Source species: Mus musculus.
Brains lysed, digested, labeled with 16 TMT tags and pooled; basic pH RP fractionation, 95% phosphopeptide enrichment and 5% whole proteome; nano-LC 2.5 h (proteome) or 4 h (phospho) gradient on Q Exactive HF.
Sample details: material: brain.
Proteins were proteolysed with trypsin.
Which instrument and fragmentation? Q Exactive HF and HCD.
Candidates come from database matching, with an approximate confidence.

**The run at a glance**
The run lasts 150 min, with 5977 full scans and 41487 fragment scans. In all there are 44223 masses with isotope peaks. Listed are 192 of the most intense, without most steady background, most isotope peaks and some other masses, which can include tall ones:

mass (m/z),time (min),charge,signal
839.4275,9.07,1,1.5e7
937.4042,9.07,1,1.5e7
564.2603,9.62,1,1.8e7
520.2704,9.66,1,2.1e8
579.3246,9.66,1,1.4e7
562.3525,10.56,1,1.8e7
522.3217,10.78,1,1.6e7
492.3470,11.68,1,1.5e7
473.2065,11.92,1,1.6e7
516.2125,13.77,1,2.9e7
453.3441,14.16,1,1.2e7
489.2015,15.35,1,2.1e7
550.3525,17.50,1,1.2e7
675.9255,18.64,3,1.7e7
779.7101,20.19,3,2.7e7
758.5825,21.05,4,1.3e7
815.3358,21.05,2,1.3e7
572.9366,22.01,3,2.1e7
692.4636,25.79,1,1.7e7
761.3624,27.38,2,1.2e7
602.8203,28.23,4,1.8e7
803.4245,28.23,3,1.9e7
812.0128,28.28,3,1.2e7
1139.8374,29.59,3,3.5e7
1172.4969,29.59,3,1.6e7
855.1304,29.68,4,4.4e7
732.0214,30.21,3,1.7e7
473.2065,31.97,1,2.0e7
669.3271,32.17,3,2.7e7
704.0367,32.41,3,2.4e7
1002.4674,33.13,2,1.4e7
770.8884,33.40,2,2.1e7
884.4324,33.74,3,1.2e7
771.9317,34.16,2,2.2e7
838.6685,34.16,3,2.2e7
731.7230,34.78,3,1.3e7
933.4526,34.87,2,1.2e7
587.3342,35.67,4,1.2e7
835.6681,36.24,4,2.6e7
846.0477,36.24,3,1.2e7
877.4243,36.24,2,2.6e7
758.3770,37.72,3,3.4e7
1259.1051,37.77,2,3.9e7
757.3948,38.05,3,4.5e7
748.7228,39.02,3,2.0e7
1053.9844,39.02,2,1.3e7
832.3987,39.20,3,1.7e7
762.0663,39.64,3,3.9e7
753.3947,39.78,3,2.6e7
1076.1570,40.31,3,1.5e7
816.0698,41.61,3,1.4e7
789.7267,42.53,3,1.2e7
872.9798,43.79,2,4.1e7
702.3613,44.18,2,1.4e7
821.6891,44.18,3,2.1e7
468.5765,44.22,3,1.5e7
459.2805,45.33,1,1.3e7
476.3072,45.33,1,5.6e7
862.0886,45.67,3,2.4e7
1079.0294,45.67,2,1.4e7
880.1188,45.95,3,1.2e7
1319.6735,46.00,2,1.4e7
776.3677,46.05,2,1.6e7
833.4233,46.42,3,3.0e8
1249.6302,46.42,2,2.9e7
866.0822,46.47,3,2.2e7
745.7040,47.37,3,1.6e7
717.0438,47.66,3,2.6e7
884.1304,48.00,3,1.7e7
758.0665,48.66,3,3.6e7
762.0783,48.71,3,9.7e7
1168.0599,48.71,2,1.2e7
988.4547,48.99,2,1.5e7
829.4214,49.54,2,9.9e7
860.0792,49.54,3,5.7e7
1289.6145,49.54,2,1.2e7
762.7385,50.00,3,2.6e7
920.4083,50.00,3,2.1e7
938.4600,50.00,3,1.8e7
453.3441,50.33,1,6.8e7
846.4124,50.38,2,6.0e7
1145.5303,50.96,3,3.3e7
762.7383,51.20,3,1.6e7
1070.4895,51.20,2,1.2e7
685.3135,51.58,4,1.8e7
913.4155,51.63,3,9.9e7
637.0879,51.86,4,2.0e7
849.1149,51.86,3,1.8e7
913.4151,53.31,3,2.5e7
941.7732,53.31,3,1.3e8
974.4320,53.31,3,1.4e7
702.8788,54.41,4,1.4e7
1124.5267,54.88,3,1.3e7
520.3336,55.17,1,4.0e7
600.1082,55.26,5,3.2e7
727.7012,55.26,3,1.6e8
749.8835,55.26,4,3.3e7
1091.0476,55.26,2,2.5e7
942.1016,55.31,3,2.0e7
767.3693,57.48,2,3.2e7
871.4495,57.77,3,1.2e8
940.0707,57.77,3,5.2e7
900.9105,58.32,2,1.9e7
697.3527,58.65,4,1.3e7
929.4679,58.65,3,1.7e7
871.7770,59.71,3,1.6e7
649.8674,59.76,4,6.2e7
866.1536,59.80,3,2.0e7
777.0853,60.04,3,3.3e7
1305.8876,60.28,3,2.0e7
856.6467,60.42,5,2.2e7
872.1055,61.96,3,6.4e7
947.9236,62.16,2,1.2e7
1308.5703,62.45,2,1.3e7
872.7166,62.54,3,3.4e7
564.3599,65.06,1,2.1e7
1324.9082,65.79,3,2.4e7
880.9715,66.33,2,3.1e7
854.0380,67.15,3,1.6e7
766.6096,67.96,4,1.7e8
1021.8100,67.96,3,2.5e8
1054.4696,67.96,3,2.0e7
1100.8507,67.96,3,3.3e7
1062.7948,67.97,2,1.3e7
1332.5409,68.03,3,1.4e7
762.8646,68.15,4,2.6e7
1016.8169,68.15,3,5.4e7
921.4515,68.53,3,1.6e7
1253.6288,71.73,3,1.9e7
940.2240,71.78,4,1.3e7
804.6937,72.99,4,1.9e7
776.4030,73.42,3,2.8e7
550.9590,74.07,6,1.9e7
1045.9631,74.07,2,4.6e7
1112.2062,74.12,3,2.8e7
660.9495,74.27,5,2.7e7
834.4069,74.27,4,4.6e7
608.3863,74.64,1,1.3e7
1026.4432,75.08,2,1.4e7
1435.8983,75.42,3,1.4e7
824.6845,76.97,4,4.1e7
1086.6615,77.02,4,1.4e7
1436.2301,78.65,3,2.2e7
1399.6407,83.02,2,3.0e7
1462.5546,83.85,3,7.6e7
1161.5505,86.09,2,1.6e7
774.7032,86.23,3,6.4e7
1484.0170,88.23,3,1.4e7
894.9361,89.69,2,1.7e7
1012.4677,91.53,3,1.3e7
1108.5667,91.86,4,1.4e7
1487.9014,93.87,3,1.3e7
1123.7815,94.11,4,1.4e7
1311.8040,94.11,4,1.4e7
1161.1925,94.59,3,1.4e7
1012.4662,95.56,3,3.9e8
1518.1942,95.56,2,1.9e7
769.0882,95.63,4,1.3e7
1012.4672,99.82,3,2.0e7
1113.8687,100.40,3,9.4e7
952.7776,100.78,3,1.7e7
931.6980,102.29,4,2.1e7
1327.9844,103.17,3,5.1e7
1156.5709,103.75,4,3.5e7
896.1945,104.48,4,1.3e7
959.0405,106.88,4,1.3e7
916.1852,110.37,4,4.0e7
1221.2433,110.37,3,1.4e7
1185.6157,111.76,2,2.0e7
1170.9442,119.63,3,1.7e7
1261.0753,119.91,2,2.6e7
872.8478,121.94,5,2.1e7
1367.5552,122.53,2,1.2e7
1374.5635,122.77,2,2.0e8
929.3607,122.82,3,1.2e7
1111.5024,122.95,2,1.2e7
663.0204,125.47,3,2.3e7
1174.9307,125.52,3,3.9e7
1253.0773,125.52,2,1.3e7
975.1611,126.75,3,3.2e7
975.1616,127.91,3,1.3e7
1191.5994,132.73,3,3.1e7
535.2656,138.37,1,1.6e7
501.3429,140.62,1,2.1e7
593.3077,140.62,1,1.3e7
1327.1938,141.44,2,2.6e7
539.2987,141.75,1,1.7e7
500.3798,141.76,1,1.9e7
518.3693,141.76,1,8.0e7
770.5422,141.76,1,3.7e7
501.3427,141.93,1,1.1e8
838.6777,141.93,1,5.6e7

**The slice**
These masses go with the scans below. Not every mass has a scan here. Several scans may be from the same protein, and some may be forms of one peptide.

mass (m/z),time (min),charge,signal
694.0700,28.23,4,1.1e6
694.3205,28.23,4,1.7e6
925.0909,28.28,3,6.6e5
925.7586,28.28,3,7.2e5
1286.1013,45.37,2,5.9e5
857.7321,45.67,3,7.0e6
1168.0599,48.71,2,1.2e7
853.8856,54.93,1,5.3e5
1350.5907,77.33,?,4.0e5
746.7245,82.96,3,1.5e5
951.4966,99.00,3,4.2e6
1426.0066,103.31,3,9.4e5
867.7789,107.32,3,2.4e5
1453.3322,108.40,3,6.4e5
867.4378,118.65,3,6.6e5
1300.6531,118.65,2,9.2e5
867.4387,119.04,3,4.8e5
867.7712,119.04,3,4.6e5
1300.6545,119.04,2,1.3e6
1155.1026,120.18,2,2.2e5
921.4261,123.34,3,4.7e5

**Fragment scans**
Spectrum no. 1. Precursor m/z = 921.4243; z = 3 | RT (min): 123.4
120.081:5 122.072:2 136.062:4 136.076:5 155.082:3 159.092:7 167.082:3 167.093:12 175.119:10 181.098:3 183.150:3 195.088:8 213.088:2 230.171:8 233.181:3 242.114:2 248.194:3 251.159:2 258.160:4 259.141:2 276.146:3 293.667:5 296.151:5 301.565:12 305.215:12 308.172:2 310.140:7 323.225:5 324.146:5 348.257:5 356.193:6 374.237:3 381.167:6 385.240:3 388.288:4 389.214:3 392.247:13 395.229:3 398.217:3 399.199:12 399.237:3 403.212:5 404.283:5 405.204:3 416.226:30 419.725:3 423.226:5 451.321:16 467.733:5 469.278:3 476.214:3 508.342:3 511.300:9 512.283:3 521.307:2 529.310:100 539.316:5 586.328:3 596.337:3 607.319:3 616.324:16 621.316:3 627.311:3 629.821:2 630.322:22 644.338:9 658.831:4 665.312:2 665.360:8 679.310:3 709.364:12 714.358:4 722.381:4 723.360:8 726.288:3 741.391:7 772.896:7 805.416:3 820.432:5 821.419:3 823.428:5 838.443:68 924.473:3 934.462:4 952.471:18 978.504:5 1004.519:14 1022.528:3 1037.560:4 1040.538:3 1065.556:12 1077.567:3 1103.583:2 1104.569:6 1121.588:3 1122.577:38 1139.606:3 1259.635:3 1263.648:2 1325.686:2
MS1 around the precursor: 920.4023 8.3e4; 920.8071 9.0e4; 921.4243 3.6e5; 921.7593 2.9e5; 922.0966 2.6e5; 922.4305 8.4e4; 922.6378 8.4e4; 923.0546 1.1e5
Top candidate: [TMTpro]-SFGS[Phospho]GTELGHWVTT[Phospho]PPDIPGSR 55%; [TMTpro]-SFGSGT[Phospho]ELGHWVTT[Phospho]PPDIPGSR 25%; [TMTpro]-SFGS[Phospho]GTELGHWVT[Phospho]TPPDIPGSR 15%; [TMTpro]-SFGSGT[Phospho]ELGHWVT[Phospho]TPPDIPGSR 5%
These differ only in where the modification sits.
Protein: Mitochondrial outer membrane protein SLC25A46 (Slc25a46, Q9CQS4)
Fragment assignments, assuming the first: 529.310 (y(5)+), 838.443 (y(8)+), 1122.577 (b(9)-H3PO4+), 416.226 (y(4)+), 630.322 (b(10)-H3PO4++), 952.471 (b(7)-H3PO4+), 392.247 (b(1)+), 399.199 (y(4)-NH3+), 305.215 (intact tag), 1065.556 (b(8)-H3PO4+), 167.093 (internal-GH-CO), 175.119 (y(1)+), 644.338 (y(6)+), 511.300 (y(5)-H2O+), 195.088 (internal-GH), 665.360 (b(4)-H3PO4+), 723.360 (b(11)-H3PO4++), 310.140 (internal-PPD), 159.092 (Imm-W), 741.391 (y(7)+), 772.896 (b(12)-H3PO4++), 381.167 (internal-GHW), 820.432 (y(8)-H2O+), 539.316 (b(2)+), 296.151 (internal-HW-CO), 120.081 (Imm-F), 324.146 (internal-HW), 423.226 (internal-PPDI), 823.428 (b(6)-H3PO4+), 722.381 (b(5)-H3PO4+), 512.283 (y(5)-NH3+), 679.310 (b(10)++), 155.082 (internal-PG), 627.311 (y(6)-NH3+), 596.337 (b(3)+), 821.419 (y(8)-NH3+), 1022.528 (y(10)-H3PO4+), 1259.635 (b(10)-H3PO4+), 1121.588 (y(11)-H3PO4+), 398.217 (y(4)-H2O+), 419.725 (y(8)++), 213.088 (internal-PD), 242.114 (internal-PGS), 521.307 (b(2)-H2O+), 308.172 (internal-LGH)

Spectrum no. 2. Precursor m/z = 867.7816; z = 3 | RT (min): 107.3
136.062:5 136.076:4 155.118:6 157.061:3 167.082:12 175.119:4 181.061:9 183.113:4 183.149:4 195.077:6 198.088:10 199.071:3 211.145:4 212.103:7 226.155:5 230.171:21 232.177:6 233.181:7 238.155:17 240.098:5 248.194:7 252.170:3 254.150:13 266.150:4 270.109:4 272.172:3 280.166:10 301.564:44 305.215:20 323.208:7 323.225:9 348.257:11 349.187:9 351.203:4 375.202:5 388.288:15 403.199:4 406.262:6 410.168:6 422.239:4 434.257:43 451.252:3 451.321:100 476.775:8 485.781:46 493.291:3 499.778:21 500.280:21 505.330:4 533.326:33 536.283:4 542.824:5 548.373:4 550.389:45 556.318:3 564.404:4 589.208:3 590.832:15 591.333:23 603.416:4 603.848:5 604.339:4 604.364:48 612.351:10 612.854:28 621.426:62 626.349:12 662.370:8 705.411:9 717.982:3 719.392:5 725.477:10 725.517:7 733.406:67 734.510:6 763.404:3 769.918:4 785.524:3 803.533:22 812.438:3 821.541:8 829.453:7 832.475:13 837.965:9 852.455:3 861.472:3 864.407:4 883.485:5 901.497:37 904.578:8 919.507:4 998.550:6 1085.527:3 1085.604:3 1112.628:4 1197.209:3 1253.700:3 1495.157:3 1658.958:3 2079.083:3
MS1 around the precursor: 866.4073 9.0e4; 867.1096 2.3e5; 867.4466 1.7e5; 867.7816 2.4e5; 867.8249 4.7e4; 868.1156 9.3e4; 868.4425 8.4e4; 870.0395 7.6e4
Top candidate: [TMTpro]-EVAEVS[Phospho]PLS[Phospho]AANM[Oxidation]SIAVK[TMTpro] with an M+1 precursor 90%
Protein: Voltage-dependent P/Q-type calcium channel subunit alpha-1A (Cacna1a, P97445)
Fragment assignments: 451.321 (y(1)+), 733.406 (b(4)+), 621.426 (y(3)+), 604.364 (b(3)+), 550.389 (y(2)+), 434.257 (b(1)+), 901.497 (b(6)-H3PO4+), 533.326 (b(2)+), 612.854 (y(9)++), 803.533 (y(5)-H2O+), 305.215 (intact tag), 832.475 (b(5)+), 705.411 (a(4)+), 821.541 (y(5)+), 904.578 (y(6)-CH4SO+), 734.510 (y(4)+), 406.262 (a(1)+), 998.550 (b(7)-H3PO4+), 603.848 (y(9)-H2O++), 183.149 (internal-PL-CO), 211.145 (internal-PL), 603.416 (y(3)-H2O+), 505.330 (a(2)+), 604.339 (y(9)-NH3++)

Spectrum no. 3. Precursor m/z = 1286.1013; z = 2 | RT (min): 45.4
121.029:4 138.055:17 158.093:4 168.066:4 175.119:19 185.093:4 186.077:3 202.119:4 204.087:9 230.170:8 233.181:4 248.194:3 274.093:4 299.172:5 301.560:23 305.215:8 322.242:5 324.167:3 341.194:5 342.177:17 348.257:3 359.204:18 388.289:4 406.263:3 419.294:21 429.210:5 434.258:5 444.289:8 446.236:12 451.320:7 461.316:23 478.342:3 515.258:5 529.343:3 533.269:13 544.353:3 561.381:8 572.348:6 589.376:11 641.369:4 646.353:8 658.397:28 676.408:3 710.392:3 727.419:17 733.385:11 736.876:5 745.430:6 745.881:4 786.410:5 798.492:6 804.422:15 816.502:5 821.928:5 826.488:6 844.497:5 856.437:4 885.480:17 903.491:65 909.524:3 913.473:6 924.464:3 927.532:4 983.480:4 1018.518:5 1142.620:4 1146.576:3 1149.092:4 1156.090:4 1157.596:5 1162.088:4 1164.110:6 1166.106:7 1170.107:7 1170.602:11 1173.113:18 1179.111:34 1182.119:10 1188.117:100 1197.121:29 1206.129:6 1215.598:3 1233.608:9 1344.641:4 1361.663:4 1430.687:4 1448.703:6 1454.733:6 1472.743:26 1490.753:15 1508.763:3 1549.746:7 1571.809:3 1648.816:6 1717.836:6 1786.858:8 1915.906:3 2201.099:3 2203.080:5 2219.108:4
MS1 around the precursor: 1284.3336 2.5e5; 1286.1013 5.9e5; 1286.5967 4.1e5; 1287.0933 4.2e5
Top candidate: [TMTpro]-RQS[Phospho]S[Phospho]VTSQSQDVASLSSPSR 55%; [TMTpro]-RQS[Phospho]SVT[Phospho]SQSQDVASLSSPSR 15%; [TMTpro]-RQS[Phospho]SVTS[Phospho]QSQDVASLSSPSR 10%; [TMTpro]-RQSS[Phospho]VT[Phospho]SQSQDVASLSSPSR 5%; something else 15%
These differ only in where the modification sits.
Protein: Calcium-transporting ATPase (Atp2b2, S4R1C4)
Fragment assignments, assuming the first: 903.491 (y(9)+), 658.397 (b(3)-H3PO4+), 461.316 (b(1)+), 175.119 (y(1)+), 359.204 (y(3)+), 885.480 (y(9)-H2O+), 342.177 (y(3)-NH3+), 804.422 (y(8)+), 533.269 (y(5)+), 446.236 (y(4)+), 733.385 (y(7)+), 589.376 (b(2)+), 1233.608 (y(12)+), 305.215 (intact tag), 561.381 (a(2)+), 646.353 (y(6)+), 1549.746 (y(15)+), 1717.836 (y(17)-H3PO4+), 1648.816 (y(16)+), 1448.703 (y(14)+), 572.348 (b(2)-NH3+), 1018.518 (y(10)+), 341.194 (y(3)-H2O+), 786.410 (y(8)-H2O+), 429.210 (y(4)-NH3+), 515.258 (y(5)-H2O+), 158.093 (y(1)-NH3+), 1361.663 (y(13)+), 1430.687 (y(14)-H2O+), 1344.641 (y(13)-NH3+), 924.464 (b(5)-H3PO4+), 1146.576 (y(11)+), 1215.598 (y(12)-H2O+)

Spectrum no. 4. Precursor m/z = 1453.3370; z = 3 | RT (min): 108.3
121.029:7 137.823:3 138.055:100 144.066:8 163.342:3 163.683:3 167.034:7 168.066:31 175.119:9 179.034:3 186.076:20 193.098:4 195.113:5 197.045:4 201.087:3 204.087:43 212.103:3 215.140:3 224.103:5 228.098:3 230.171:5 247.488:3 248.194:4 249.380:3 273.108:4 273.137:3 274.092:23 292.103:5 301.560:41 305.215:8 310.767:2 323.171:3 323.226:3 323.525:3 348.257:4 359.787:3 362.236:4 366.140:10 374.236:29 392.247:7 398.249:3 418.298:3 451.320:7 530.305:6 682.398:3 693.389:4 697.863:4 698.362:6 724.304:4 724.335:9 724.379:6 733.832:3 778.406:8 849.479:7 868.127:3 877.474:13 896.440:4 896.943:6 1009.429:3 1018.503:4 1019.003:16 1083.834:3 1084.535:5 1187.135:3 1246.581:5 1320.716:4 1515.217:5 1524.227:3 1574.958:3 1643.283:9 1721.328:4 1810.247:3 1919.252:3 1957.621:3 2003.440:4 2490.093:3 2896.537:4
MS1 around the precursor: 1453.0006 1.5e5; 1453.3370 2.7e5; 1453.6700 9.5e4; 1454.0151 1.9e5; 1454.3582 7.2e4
Top candidate: [TMTpro]-SPS[Phospho]YGVPSAPPTLEGS[Phospho]AEEPFPGGGEGPRPGPSSEQLNR with an M+2 precursor 20%; [TMTpro]-S[Phospho]PSYGVPSAPPTLEGS[Phospho]AEEPFPGGGEGPRPGPSSEQLNR with an M+2 precursor 10%; [TMTpro]-SPS[Phospho]YGVPSAPPT[Phospho]LEGSAEEPFPGGGEGPRPGPSSEQLNR with an M+2 precursor 10%; [TMTpro]-SPS[Phospho]YGVPS[Phospho]APPTLEGSAEEPFPGGGEGPRPGPSSEQLNR with an M+2 precursor 10%; something else 50%
These differ only in where the modification sits.
Protein: Mitochondrial outer membrane protein SLC25A46 (Slc25a46, Q9CQS4), if the peptide is right
Fragment assignments, assuming the first: 1019.003 (y(20)++ isotope), 877.474 (b(6)-H3PO4+), 175.119 (y(1)+), 305.215 (intact tag), 778.406 (b(5)-H3PO4+), 392.247 (b(1)+), 698.362 (y(13)++ isotope), 530.305 (y(4)+), 896.943 (y(18)++ isotope), 1084.535 (y(10)+), 697.863 (y(13)++), 896.440 (y(18)++), 1018.503 (y(20)++)

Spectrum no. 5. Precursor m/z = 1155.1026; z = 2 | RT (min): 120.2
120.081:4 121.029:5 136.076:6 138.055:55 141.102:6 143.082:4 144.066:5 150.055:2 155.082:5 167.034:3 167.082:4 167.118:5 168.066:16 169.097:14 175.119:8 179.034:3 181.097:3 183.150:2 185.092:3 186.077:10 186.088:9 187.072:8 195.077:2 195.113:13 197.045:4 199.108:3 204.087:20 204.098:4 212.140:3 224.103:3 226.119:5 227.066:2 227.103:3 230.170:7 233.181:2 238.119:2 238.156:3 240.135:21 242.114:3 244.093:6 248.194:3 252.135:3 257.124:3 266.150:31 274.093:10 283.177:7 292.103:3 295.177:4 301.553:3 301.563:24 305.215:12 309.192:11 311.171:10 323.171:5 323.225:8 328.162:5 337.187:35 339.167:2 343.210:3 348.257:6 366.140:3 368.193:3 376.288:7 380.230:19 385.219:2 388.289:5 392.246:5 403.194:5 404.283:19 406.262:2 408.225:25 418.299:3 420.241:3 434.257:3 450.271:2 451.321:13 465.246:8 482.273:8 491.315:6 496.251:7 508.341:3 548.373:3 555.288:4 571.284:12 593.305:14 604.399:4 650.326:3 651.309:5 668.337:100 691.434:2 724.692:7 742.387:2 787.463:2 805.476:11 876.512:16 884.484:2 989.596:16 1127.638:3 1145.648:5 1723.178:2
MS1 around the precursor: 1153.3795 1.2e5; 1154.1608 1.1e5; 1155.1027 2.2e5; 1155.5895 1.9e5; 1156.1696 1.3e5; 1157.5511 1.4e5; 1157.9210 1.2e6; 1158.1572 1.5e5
Top candidate: [TMTpro]-VSLSNALSS[Phospho]PTSLPPAAAGQG 60%; [TMTpro]-VSLSNALSSPTS[Phospho]LPPAAAGQG 15%; [TMTpro]-VSLSNALS[Phospho]SPTSLPPAAAGQG 10%; something else 15%
These differ only in where the modification sits.
Protein: Calcium-transporting ATPase (Atp2b2, S4R1C4)
Fragment assignments, assuming the first: 668.337 (y(8)+), 337.187 (internal-PPAA), 266.150 (internal-PPA), 408.225 (internal-PPAAA), 240.135 (internal-PAA), 404.283 (b(1)+), 989.596 (b(7)+), 876.512 (b(6)+), 571.284 (y(7)+), 305.215 (intact tag), 805.476 (b(5)+), 311.171 (internal-PAAA), 186.088 (y(2)-H2O+), 187.072 (y(2)-NH3+), 465.246 (internal-PPAAAG), 376.288 (a(1)+), 496.251 (internal-PAAAGQ), 491.315 (b(2)+), 244.093 (y(3)-NH3+), 651.309 (y(8)-NH3+), 328.162 (internal-AAGQ), 1145.648 (b(9)-H3PO4+), 403.194 (y(5)+), 604.399 (b(3)+), 204.098 (y(2)+), 368.193 (internal-PAAAG), 257.124 (internal-AGQ), 691.434 (b(4)+), 787.463 (b(5)-H2O+)

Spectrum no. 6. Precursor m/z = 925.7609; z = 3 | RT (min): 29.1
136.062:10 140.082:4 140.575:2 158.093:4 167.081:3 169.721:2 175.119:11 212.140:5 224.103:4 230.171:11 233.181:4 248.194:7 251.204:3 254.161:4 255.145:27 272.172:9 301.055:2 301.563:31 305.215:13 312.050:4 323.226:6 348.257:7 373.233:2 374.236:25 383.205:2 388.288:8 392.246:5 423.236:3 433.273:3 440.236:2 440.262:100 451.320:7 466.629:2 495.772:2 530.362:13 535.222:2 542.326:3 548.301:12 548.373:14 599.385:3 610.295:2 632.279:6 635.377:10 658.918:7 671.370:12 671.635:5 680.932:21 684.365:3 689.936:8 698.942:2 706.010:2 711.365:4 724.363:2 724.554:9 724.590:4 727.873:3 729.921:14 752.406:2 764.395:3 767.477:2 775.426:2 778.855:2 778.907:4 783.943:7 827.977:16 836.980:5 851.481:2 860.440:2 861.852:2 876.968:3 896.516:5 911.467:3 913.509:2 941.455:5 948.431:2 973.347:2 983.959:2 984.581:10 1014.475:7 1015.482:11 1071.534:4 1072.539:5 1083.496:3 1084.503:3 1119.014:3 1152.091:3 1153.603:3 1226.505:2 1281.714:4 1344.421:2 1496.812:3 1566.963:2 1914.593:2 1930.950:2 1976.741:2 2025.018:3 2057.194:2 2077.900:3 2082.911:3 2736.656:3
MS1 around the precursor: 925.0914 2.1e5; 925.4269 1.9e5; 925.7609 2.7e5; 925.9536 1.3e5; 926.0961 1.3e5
Top candidate: [TMTpro]-GADYTEPDS[Phospho]PREPPGGAHDPAPR with an M+2 precursor 80%; [TMTpro]-GADYT[Phospho]EPDSPREPPGGAHDPAPR with an M+2 precursor 10%
These differ only in where the modification sits.
Protein: Voltage-dependent P/Q-type calcium channel subunit alpha-1A (Cacna1a, P97445)
Fragment assignments, assuming the first: 440.262 (y(4)+), 255.145 (y(2)-NH3+), 305.215 (intact tag), 548.301 (b(3)+), 175.119 (y(1)+), 272.172 (y(2)+), 941.455 (b(6)+), 1072.539 (y(11)+ isotope), 158.093 (y(1)-NH3+), 254.161 (y(2)-H2O+), 1071.534 (y(11)+), 711.365 (b(4)+), 433.273 (b(2)+), 423.236 (y(4)-NH3+), 383.205 (internal-PRE)

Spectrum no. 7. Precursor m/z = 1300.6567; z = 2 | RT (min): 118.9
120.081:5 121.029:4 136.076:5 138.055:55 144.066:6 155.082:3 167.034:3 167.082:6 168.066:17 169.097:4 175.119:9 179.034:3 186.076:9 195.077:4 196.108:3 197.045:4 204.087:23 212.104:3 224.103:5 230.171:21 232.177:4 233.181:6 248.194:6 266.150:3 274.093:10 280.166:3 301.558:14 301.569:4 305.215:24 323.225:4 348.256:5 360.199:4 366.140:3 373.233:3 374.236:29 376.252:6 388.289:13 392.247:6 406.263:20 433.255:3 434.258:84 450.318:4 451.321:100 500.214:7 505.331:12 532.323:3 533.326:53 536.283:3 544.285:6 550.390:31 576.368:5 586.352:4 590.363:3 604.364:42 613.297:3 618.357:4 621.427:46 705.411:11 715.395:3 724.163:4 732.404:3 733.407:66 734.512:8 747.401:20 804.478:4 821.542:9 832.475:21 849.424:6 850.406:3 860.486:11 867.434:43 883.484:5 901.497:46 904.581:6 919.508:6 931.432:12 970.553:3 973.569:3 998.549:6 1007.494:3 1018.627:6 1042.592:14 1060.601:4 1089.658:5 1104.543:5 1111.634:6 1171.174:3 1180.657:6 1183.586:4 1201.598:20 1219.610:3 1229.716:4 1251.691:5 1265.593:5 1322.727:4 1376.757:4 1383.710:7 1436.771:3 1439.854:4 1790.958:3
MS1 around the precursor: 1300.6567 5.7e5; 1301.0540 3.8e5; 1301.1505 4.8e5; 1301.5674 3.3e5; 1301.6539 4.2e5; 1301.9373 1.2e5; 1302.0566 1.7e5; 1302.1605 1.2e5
Top candidate: [TMTpro]-EVAEVS[Phospho]PLS[Phospho]AANM[Oxidation]SIAVK[TMTpro] 99%
Protein: Voltage-dependent P/Q-type calcium channel subunit alpha-1A (Cacna1a, P97445)
Fragment assignments: 451.321 (y(1)+), 434.258 (b(1)+), 733.407 (b(4)+), 533.326 (b(2)+), 621.427 (y(3)+), 901.497 (b(6)-H3PO4+), 604.364 (b(3)+), 550.390 (y(2)+), 305.215 (intact tag), 832.475 (b(5)+), 406.263 (a(1)+), 505.331 (a(2)+), 705.411 (a(4)+), 821.542 (y(5)+), 734.512 (y(4)+), 998.549 (b(7)-H3PO4+), 1111.634 (b(8)-H3PO4+), 904.581 (y(6)-CH4SO+), 1018.627 (y(7)-CH4SO+), 576.368 (a(3)+), 1089.658 (y(8)-CH4SO+), 804.478 (a(5)+), 586.352 (b(3)-H2O+), 715.395 (b(4)-H2O+)

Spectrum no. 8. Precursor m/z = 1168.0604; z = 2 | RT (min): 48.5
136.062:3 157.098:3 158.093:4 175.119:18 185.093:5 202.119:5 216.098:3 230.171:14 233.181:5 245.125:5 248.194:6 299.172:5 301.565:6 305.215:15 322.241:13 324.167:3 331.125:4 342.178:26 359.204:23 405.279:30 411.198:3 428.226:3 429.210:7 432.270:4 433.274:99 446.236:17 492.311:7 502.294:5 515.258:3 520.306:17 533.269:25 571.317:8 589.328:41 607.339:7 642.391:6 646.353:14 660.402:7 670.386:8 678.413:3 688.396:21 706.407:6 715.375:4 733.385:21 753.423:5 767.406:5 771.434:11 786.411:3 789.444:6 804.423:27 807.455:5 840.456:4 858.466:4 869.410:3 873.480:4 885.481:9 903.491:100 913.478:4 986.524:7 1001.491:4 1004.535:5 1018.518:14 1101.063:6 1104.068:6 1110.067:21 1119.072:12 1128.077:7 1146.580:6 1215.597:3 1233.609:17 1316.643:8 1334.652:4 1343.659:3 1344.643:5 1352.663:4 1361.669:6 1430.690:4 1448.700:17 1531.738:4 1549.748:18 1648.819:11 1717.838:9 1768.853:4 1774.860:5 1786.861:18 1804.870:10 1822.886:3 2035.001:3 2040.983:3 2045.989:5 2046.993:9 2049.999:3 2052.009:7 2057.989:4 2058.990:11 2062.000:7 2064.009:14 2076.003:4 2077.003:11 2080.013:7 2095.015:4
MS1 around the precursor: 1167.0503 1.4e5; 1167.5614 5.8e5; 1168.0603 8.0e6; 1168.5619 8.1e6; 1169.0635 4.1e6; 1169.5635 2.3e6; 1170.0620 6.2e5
Top candidate: [TMTpro]-QSSVTS[Phospho]QSQDVASLSSPSR 45%; [TMTpro]-QSS[Phospho]VTSQSQDVASLSSPSR 35%; [TMTpro]-QSSVT[Phospho]SQSQDVASLSSPSR 15%
These differ only in where the modification sits.
Protein: Calcium-transporting ATPase (Atp2b2, S4R1C4)
Fragment assignments, assuming the first: 903.491 (y(9)+), 433.274 (b(1)+), 589.328 (b(3)-H2O+), 405.279 (a(1)+), 804.423 (y(8)+), 342.178 (y(3)-NH3+), 533.269 (y(5)+), 359.204 (y(3)+), 688.396 (b(4)-H2O+), 733.385 (y(7)+), 175.119 (y(1)+), 1233.609 (y(12)+), 520.306 (b(2)+), 446.236 (y(4)+), 305.215 (intact tag), 646.353 (y(6)+), 1018.518 (y(10)+), 1119.072 (prec-H3PO4++), 1804.870 (y(18)-H3PO4+), 885.481 (y(9)-H2O+), 1717.838 (y(17)-H3PO4+), 607.339 (b(3)+), 492.311 (a(2)+), 429.210 (y(4)-NH3+), 789.444 (b(5)-H2O+), 706.407 (b(4)+), 1146.580 (y(11)+), 1361.669 (y(13)+), 1004.535 (b(7)-H3PO4+), 185.093 (internal-SP), 502.294 (b(2)-H2O+), 1344.643 (y(13)-NH3+), 245.125 (y(2)-NH3+), 807.455 (b(5)+), 1334.652 (b(10)-H3PO4+), 1430.690 (y(14)-H3PO4+), 715.375 (y(7)-H2O+), 1001.491 (y(10)-NH3+), 1531.738 (y(15)-H3PO4+), 158.093 (y(1)-NH3+), 331.125 (internal-SQD), 678.413 (a(4)+), 428.226 (y(4)-H2O+), 216.098 (internal-QS), 1343.659 (y(13)-H2O+), 1215.597 (y(12)-H2O+), 786.411 (y(8)-H2O+), 515.258 (y(5)-H2O+), 157.098 (internal-SP-CO)

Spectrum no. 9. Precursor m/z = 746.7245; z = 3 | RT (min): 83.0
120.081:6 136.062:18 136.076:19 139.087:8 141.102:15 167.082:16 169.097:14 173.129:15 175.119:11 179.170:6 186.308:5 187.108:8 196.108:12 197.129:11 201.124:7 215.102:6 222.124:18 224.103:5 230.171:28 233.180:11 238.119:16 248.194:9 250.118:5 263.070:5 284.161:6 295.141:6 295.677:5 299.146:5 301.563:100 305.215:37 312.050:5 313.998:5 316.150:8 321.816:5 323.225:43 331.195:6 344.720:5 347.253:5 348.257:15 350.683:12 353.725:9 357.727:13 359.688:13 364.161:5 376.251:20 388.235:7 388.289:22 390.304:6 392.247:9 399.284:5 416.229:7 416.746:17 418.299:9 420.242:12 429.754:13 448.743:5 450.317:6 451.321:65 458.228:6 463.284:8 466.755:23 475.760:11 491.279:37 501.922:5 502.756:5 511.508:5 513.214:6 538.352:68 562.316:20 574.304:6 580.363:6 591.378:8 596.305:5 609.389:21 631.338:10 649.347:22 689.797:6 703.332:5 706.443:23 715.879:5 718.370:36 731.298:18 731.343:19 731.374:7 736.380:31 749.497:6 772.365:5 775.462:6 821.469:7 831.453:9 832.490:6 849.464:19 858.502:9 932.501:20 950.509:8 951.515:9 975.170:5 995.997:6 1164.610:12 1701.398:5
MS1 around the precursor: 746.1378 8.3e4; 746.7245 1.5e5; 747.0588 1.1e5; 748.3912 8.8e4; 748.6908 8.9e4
Top candidate: [TMTpro]-ADASSLTVDVTS[Phospho]PASK[TMTpro] with an M+1 precursor 98%
Protein: Golgi reassembly-stacking protein 2 (Gorasp2, Q99JX3)
Fragment assignments: 538.352 (y(2)+), 451.321 (y(1)+), 305.215 (intact tag), 491.279 (b(2)+), 718.370 (b(5)-H2O+), 736.380 (b(5)+), 706.443 (y(4)+), 649.347 (b(4)+), 609.389 (y(3)+), 376.251 (b(1)+), 932.501 (b(7)-H2O+), 562.316 (b(3)+), 849.464 (b(6)+), 348.257 (a(1)+), 1164.610 (b(9)+), 631.338 (b(4)-H2O+), 831.453 (b(6)-H2O+), 353.725 (y(4)++), 951.515 (b(7)+ isotope), 316.150 (internal-TVD), 463.284 (a(2)+), 950.509 (b(7)+), 591.378 (y(3)-H2O+), 821.469 (a(6)+), 388.235 (y(5)-H3PO4++), 775.462 (y(5)-H3PO4+), 344.720 (y(4)-H2O++)

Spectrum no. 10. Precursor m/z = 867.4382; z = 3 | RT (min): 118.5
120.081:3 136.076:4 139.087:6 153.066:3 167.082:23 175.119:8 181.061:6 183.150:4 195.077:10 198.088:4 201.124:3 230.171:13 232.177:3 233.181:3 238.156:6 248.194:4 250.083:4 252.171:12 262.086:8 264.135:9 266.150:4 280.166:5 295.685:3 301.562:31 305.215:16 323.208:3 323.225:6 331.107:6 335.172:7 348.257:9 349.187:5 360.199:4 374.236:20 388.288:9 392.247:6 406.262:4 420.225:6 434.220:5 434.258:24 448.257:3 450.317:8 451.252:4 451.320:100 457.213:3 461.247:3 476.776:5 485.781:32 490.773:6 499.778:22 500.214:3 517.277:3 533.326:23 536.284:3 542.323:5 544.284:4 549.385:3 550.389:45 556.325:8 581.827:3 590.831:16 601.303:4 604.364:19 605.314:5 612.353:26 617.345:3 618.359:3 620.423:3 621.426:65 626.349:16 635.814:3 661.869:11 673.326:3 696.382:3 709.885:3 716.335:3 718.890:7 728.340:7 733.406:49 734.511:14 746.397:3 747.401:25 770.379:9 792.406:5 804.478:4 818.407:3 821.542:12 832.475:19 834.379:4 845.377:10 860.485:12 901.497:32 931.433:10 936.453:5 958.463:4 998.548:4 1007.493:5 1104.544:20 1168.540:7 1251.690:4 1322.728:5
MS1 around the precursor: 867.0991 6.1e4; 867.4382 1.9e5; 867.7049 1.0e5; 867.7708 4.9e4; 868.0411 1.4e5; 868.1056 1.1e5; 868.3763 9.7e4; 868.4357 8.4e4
The same neutral mass as scan 7, in a different charge state and at about the same time. Shared peaks include scan 7's b(3)+, b(4)+, b(5)+, y(1)+, y(2)+, y(3)+, y(4)+ and y(5)+.
Top candidate: [TMTpro]-EVAEVS[Phospho]PLS[Phospho]AANM[Oxidation]SIAVK[TMTpro] 99%
Protein: Voltage-dependent P/Q-type calcium channel subunit alpha-1A (Cacna1a, P97445)
Fragment assignments: 451.320 (y(1)+), 621.426 (y(3)+), 733.406 (b(4)+), 550.389 (y(2)+), 901.497 (b(6)-H3PO4+), 434.258 (b(1)+), 533.326 (b(2)+), 604.364 (b(3)+), 832.475 (b(5)+), 305.215 (intact tag), 734.511 (y(4)+), 821.542 (y(5)+), 792.406 (y(12)-H2O++), 998.548 (b(7)-H3PO4+), 406.262 (a(1)+), 804.478 (a(5)+)

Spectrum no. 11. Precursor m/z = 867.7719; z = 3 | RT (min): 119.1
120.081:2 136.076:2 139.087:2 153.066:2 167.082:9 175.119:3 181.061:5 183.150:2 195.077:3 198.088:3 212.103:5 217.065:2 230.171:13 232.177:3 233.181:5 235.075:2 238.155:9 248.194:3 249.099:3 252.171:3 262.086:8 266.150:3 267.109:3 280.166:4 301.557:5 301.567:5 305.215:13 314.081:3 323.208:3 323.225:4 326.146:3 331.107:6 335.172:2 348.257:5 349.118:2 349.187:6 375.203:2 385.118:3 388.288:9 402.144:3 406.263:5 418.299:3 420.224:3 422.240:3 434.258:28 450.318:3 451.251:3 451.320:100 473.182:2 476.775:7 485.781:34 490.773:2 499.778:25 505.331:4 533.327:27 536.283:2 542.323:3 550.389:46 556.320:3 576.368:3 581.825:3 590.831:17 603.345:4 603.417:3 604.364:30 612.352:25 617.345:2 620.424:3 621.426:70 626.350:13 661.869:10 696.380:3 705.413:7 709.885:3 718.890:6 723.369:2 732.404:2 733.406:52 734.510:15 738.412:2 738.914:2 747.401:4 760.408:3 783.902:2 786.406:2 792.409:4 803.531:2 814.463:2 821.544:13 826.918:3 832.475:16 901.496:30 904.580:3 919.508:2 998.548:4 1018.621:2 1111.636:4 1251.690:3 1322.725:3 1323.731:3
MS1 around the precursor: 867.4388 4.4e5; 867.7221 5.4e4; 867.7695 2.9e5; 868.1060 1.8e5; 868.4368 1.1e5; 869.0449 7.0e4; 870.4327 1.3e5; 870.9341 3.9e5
Top candidate: [TMTpro]-EVAEVS[Phospho]PLS[Phospho]AANM[Oxidation]SIAVK[TMTpro] with an M+1 precursor 99%
Protein: Voltage-dependent P/Q-type calcium channel subunit alpha-1A (Cacna1a, P97445)
Fragment assignments: 451.320 (y(1)+), 621.426 (y(3)+), 733.406 (b(4)+), 550.389 (y(2)+), 604.364 (b(3)+), 901.496 (b(6)-H3PO4+), 434.258 (b(1)+), 533.327 (b(2)+), 832.475 (b(5)+), 734.510 (y(4)+), 821.544 (y(5)+), 305.215 (intact tag), 262.086 (internal-NM[Oxidation]), 705.413 (a(4)+), 331.107 (internal-NM[Oxidation]S-H2O), 406.263 (a(1)+), 1111.636 (b(8)-H3PO4+), 998.548 (b(7)-H3PO4+), 792.409 (y(12)-H2O++), 505.331 (a(2)+), 904.580 (y(6)-CH4SO+), 603.417 (y(3)-H2O+), 576.368 (a(3)+), 803.531 (y(5)-H2O+), 235.075 (internal-M[Oxidation]S), 1018.621 (y(7)-CH4SO+), 349.118 (internal-NM[Oxidation]S), 217.065 (internal-M[Oxidation]S-H2O), 814.463 (b(5)-H2O+)

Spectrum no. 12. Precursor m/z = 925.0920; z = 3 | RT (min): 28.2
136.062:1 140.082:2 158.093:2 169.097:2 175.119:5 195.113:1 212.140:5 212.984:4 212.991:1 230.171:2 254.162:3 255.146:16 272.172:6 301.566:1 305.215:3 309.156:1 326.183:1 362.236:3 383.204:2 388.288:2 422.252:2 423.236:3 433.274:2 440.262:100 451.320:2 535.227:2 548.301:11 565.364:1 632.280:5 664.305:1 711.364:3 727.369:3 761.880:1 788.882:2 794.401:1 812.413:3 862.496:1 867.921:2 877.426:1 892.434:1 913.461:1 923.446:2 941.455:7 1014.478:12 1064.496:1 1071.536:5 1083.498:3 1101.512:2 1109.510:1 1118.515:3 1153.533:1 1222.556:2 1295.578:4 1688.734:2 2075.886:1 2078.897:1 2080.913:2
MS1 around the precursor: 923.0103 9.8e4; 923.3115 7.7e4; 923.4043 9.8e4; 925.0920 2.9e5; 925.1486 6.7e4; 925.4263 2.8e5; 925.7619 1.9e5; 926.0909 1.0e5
Top candidate: [TMTpro]-GADYTEPDS[Phospho]PREPPGGAHDPAPR 99%
Protein: Voltage-dependent P/Q-type calcium channel subunit alpha-1A (Cacna1a, P97445)
Fragment assignments: 440.262 (y(4)+), 255.146 (y(2)-NH3+), 548.301 (b(3)+), 941.455 (b(6)+), 272.172 (y(2)+), 175.119 (y(1)+), 1071.536 (y(11)+), 711.364 (b(4)+), 812.413 (b(5)+), 254.162 (y(2)-H2O+), 423.236 (y(4)-NH3+), 362.236 (b(1)+), 727.369 (y(14)++), 1118.515 (b(19)-H3PO4++), 305.215 (intact tag), 433.274 (b(2)+), 383.204 (internal-PRE), 169.097 (internal-PA), 867.921 (y(17)-H3PO4++), 422.252 (y(4)-H2O+), 158.093 (y(1)-NH3+), 923.446 (b(6)-H2O+), 1222.556 (b(9)-H3PO4+), 535.227 (internal-PGGAHD), 794.401 (b(5)-H2O+), 326.183 (y(3)-NH3+), 913.461 (a(6)+), 309.156 (internal-PPGG), 1064.496 (y(20)-H3PO4++), 761.880 (y(15)-H3PO4++), 1153.533 (b(8)+), 877.426 (y(9)+), 195.113 (internal-PP), 892.434 (prec-H3PO4+++)

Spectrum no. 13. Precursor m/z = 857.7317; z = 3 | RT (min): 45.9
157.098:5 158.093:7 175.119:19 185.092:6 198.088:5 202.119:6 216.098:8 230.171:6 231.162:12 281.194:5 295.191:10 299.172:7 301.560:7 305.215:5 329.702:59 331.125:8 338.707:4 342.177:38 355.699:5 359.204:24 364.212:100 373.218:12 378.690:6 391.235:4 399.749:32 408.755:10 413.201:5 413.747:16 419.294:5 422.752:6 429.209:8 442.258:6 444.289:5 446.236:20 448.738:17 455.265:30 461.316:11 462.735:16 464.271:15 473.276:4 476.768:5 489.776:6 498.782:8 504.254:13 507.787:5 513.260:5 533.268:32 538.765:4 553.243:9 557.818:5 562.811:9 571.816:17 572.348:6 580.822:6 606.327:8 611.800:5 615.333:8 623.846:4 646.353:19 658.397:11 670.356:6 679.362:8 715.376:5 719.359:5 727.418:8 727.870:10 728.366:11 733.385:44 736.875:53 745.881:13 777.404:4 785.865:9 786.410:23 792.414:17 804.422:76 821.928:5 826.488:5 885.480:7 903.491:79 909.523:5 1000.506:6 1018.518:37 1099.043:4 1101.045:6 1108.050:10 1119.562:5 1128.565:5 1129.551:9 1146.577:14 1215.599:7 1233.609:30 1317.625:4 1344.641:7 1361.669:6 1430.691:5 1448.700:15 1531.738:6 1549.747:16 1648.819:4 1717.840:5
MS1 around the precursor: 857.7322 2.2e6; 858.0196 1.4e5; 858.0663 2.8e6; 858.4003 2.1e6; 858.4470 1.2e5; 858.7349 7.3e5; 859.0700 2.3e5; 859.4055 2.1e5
Top candidate: [TMTpro]-RQS[Phospho]S[Phospho]VTSQSQDVASLSSPSR 95%
Protein: Calcium-transporting ATPase (Atp2b2, S4R1C4)
Fragment assignments: 903.491 (y(9)+), 804.422 (y(8)+), 329.702 (b(3)-H3PO4++), 733.385 (y(7)+), 342.177 (y(3)-NH3+), 1018.518 (y(10)+), 533.268 (y(5)+), 1233.609 (y(12)+), 359.204 (y(3)+), 786.410 (y(8)-H2O+), 446.236 (y(4)+), 646.353 (y(6)+), 175.119 (y(1)+), 462.735 (b(5)-H3PO4++), 1549.747 (y(15)+), 1448.700 (y(14)+), 1146.577 (y(11)+), 231.162 (b(1)++), 461.316 (b(1)+), 658.397 (b(3)-H3PO4+), 295.191 (b(2)++), 553.243 (b(6)-H2O++), 785.865 (b(11)-H3PO4++), 1129.551 (y(11)-NH3+), 331.125 (internal-SQD), 216.098 (internal-SQ), 429.209 (y(4)-NH3+), 1344.641 (y(13)-NH3+), 158.093 (y(1)-NH3+), 885.480 (y(9)-H2O+), 1215.599 (y(12)-H2O+), 1361.669 (y(13)+), 572.348 (b(2)-NH3+), 1000.506 (y(10)-H2O+), 378.690 (b(3)++), 1531.738 (y(15)-H2O+), 185.092 (internal-SP), 157.098 (internal-SP-CO), 198.088 (internal-SQ-H2O), 1128.565 (y(11)-H2O+), 715.376 (y(7)-H2O+), 513.260 (b(6)-H3PO4++), 413.201 (b(4)-H3PO4++), 1430.691 (y(14)-H2O+), 1717.840 (y(17)-H3PO4+), 305.215 (intact tag), 1648.819 (y(16)+)

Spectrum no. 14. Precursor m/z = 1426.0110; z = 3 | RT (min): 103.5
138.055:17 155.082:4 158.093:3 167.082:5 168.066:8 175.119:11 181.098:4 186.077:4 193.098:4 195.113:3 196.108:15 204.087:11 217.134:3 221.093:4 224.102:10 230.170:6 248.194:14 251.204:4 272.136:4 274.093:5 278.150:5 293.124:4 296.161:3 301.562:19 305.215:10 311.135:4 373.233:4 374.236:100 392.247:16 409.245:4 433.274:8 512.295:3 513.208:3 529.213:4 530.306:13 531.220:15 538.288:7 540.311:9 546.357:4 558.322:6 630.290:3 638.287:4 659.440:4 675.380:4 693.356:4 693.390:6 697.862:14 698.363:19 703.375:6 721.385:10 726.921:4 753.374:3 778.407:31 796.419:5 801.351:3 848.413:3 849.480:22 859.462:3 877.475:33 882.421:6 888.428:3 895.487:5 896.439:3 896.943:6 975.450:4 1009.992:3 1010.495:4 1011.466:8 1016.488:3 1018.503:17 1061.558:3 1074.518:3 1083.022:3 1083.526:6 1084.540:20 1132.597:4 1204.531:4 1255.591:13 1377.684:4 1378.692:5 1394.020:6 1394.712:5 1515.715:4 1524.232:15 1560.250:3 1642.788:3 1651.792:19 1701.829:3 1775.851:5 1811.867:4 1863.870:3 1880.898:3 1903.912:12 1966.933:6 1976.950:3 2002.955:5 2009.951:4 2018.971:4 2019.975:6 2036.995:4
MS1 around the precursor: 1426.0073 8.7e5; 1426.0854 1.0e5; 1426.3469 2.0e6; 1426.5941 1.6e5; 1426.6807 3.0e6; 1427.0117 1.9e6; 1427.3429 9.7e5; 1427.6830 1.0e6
Top candidate: [TMTpro]-S[Phospho]PSYGVPSAPPTLEGSAEEPFPGGGEGPRPGPSSEQLNR 70%; [TMTpro]-SPS[Phospho]YGVPSAPPTLEGSAEEPFPGGGEGPRPGPSSEQLNR 20%
These differ only in where the modification sits.
Protein: Mitochondrial outer membrane protein SLC25A46 (Slc25a46, Q9CQS4)
Fragment assignments, assuming the first: 877.475 (b(6)-H3PO4+), 778.407 (b(5)-H3PO4+), 1084.540 (y(10)+), 698.363 (y(13)++ isotope), 1018.503 (y(20)++), 697.862 (y(13)++), 530.306 (y(4)+), 175.119 (y(1)+), 721.385 (b(4)-H3PO4+), 305.215 (intact tag), 538.288 (internal-PPTLE), 558.322 (b(3)-H3PO4+), 2019.975 (y(20)-NH3+ isotope), 1083.526 (y(21)++ isotope), 1378.692 (y(13)-NH3+ isotope), 1394.712 (y(13)+), 278.150 (internal-PPT-H2O), 1377.684 (y(13)-NH3+), 1132.597 (b(9)-H3PO4+), 272.136 (y(2)-NH3+), 1010.495 (y(20)-NH3++ isotope), 2018.971 (y(20)-NH3+), 409.245 (internal-PPTL), 975.450 (b(6)+), 638.287 (b(3)-H2O+), 1642.788 (y(33)-NH3++), 753.374 (y(14)-H2O++), 1074.518 (y(21)-NH3++), 1061.558 (b(8)-H3PO4+), 801.351 (b(4)-H2O+), 1009.992 (y(20)-NH3++), 512.295 (y(4)-H2O+), 1083.022 (y(21)++), 896.439 (y(18)++), 158.093 (y(1)-NH3+), 296.161 (internal-PPT)

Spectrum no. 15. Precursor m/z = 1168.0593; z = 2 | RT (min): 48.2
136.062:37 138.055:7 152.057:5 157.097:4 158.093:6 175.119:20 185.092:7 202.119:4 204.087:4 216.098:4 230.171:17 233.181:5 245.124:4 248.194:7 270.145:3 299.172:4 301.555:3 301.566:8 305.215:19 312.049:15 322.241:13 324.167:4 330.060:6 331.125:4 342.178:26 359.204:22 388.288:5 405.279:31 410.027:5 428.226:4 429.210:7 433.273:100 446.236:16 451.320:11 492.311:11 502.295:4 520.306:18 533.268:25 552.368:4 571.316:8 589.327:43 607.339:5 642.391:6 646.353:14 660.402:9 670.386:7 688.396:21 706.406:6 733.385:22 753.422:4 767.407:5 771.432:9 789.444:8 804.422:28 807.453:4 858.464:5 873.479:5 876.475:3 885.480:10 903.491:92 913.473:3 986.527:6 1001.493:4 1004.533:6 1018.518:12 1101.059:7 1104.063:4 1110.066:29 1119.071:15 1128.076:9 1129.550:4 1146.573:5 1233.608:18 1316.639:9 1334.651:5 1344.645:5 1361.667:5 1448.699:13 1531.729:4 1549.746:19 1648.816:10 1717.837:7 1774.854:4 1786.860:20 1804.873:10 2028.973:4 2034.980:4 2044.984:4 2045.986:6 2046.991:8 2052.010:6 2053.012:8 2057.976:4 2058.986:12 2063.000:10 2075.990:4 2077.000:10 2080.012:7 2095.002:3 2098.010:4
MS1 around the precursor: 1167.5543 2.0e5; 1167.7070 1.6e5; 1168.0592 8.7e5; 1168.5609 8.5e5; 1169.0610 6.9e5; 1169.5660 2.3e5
Top candidate: [TMTpro]-QSSVT[Phospho]SQSQDVASLSSPSR 40%; [TMTpro]-QSSVTS[Phospho]QSQDVASLSSPSR 30%; [TMTpro]-QSS[Phospho]VTSQSQDVASLSSPSR 30%
These differ only in where the modification sits.
Protein: Calcium-transporting ATPase (Atp2b2, S4R1C4)
Fragment assignments, assuming the first: 433.273 (b(1)+), 903.491 (y(9)+), 589.327 (b(3)-H2O+), 405.279 (a(1)+), 804.422 (y(8)+), 342.178 (y(3)-NH3+), 533.268 (y(5)+), 733.385 (y(7)+), 359.204 (y(3)+), 688.396 (b(4)-H2O+), 175.119 (y(1)+), 305.215 (intact tag), 1233.608 (y(12)+), 520.306 (b(2)+), 446.236 (y(4)+), 1119.071 (prec-H3PO4++), 646.353 (y(6)+), 1448.699 (y(14)+), 1018.518 (y(10)+), 492.311 (a(2)+), 1804.873 (y(18)-H3PO4+), 885.480 (y(9)-H2O+), 789.444 (b(5)-H3PO4+), 429.210 (y(4)-NH3+), 185.092 (internal-SP), 1717.837 (y(17)-H3PO4+), 706.406 (b(4)+), 158.093 (y(1)-NH3+), 1004.533 (b(7)-H3PO4+), 1334.651 (b(10)-H3PO4+), 1361.667 (y(13)+), 1344.645 (y(13)-NH3+), 607.339 (b(3)+), 1146.573 (y(11)+), 157.097 (internal-SP-CO), 216.098 (internal-SQ), 245.124 (y(2)-NH3+), 331.125 (internal-SQD), 1531.729 (y(15)-H3PO4+), 428.226 (y(4)-H2O+), 1001.493 (y(10)-NH3+), 1129.550 (y(11)-NH3+), 502.295 (b(2)-H2O+), 876.475 (b(6)-H3PO4+)

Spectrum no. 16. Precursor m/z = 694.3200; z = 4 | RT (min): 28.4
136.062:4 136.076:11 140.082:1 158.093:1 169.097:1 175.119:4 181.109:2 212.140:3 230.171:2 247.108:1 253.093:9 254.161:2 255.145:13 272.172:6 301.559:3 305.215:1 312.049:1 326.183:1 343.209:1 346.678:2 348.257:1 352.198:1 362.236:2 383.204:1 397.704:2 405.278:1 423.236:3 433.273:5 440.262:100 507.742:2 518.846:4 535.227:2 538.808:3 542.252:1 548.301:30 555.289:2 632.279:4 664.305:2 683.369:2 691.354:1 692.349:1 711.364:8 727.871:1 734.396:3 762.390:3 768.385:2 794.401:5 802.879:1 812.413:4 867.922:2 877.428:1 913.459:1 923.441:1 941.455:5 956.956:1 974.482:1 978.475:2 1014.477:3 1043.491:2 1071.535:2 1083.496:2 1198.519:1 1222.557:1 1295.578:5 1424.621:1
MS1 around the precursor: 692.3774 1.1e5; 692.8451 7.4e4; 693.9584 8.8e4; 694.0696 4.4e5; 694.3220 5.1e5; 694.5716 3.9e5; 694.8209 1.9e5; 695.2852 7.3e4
Top candidate: [TMTpro]-GADYTEPDS[Phospho]PREPPGGAHDPAPR with an M+1 precursor 99%
Protein: Voltage-dependent P/Q-type calcium channel subunit alpha-1A (Cacna1a, P97445)
Fragment assignments: 440.262 (y(4)+), 548.301 (b(3)+), 255.145 (y(2)-NH3+), 136.076 (Imm-Y), 253.093 (internal-HD), 711.364 (b(4)+), 272.172 (y(2)+), 941.455 (b(6)+), 433.273 (b(2)+), 794.401 (b(5)-H2O+), 175.119 (y(1)+), 812.413 (b(5)+), 423.236 (y(4)-NH3+), 555.289 (y(5)+), 362.236 (b(1)+), 1071.535 (y(11)+), 254.161 (y(2)-H2O+), 867.922 (y(17)-H3PO4++), 346.678 (y(6)++), 683.369 (a(4)+), 535.227 (internal-PGGAHD), 923.441 (b(6)-H2O+), 877.428 (y(9)+), 383.204 (internal-PRE), 692.349 (y(6)+), 343.209 (y(3)+), 169.097 (internal-PA), 326.183 (y(3)-NH3+), 802.879 (b(12)-H3PO4++), 1222.557 (b(9)-H3PO4+), 158.093 (y(1)-NH3+), 913.459 (a(6)+), 405.278 (a(2)+), 305.215 (intact tag), 956.956 (b(16)-H3PO4++), 974.482 (y(10)+)

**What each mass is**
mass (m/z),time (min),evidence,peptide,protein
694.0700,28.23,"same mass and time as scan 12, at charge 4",[TMTpro]-GADYTEPDS[Phospho]PREPPGGAHDPAPR,Cacna1a
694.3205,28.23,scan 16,[TMTpro]-GADYTEPDS[Phospho]PREPPGGAHDPAPR with an M+1 precursor,Cacna1a
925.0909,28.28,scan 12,[TMTpro]-GADYTEPDS[Phospho]PREPPGGAHDPAPR,Cacna1a
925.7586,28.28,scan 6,[TMTpro]-GADYTEPDS[Phospho]PREPPGGAHDPAPR with an M+2 precursor (site uncertain),Cacna1a
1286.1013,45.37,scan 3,[TMTpro]-RQS[Phospho]S[Phospho]VTSQSQDVASLSSPSR (site uncertain),Atp2b2
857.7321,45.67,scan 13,[TMTpro]-RQS[Phospho]S[Phospho]VTSQSQDVASLSSPSR,Atp2b2
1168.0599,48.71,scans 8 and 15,[TMTpro]-QSSVTS[Phospho]QSQDVASLSSPSR (site uncertain),Atp2b2
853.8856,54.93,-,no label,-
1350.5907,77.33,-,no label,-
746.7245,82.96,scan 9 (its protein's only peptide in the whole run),[TMTpro]-ADASSLTVDVTS[Phospho]PASK[TMTpro] with an M+1 precursor,Gorasp2 (rests on one peptide)
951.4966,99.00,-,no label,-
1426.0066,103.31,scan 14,[TMTpro]-S[Phospho]PSYGVPSAPPTLEGSAEEPFPGGGEGPRPGPSSEQLNR (site uncertain),Slc25a46
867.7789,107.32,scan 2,[TMTpro]-EVAEVS[Phospho]PLS[Phospho]AANM[Oxidation]SIAVK[TMTpro] with an M+1 precursor,Cacna1a
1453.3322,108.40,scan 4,[TMTpro]-SPS[Phospho]YGVPSAPPTLEGS[Phospho]AEEPFPGGGEGPRPGPSSEQLNR with an M+2 precursor (only a guess),"Slc25a46, if the peptide is right"
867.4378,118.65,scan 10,[TMTpro]-EVAEVS[Phospho]PLS[Phospho]AANM[Oxidation]SIAVK[TMTpro],Cacna1a
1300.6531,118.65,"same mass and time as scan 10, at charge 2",[TMTpro]-EVAEVS[Phospho]PLS[Phospho]AANM[Oxidation]SIAVK[TMTpro],Cacna1a
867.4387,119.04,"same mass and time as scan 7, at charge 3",[TMTpro]-EVAEVS[Phospho]PLS[Phospho]AANM[Oxidation]SIAVK[TMTpro],Cacna1a
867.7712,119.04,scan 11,[TMTpro]-EVAEVS[Phospho]PLS[Phospho]AANM[Oxidation]SIAVK[TMTpro] with an M+1 precursor,Cacna1a
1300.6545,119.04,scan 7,[TMTpro]-EVAEVS[Phospho]PLS[Phospho]AANM[Oxidation]SIAVK[TMTpro],Cacna1a
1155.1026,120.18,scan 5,[TMTpro]-VSLSNALSS[Phospho]PTSLPPAAAGQG (site uncertain),Atp2b2
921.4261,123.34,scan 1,[TMTpro]-SFGS[Phospho]GTELGHWVTT[Phospho]PPDIPGSR (site uncertain),Slc25a46

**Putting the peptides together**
- Scans 1 and 14: 2 peptides of Mitochondrial outer membrane protein SLC25A46 (Slc25a46, Q9CQS4). These scans cover residues 32-53 and 61-99 of its 418 residues. Scan 4 may belong here too.
- Scans 2, 6, 7, 10, 11, 12 and 16: 2 peptides of Voltage-dependent P/Q-type calcium channel subunit alpha-1A (Cacna1a, P97445). These scans cover residues 747-764 and 2295-2317 of its 2368 residues.
- Scans 3, 5, 8, 13 and 15: 3 peptides of Calcium-transporting ATPase (Atp2b2, S4R1C4). These scans cover residues 1114-1154 of its 1154 residues.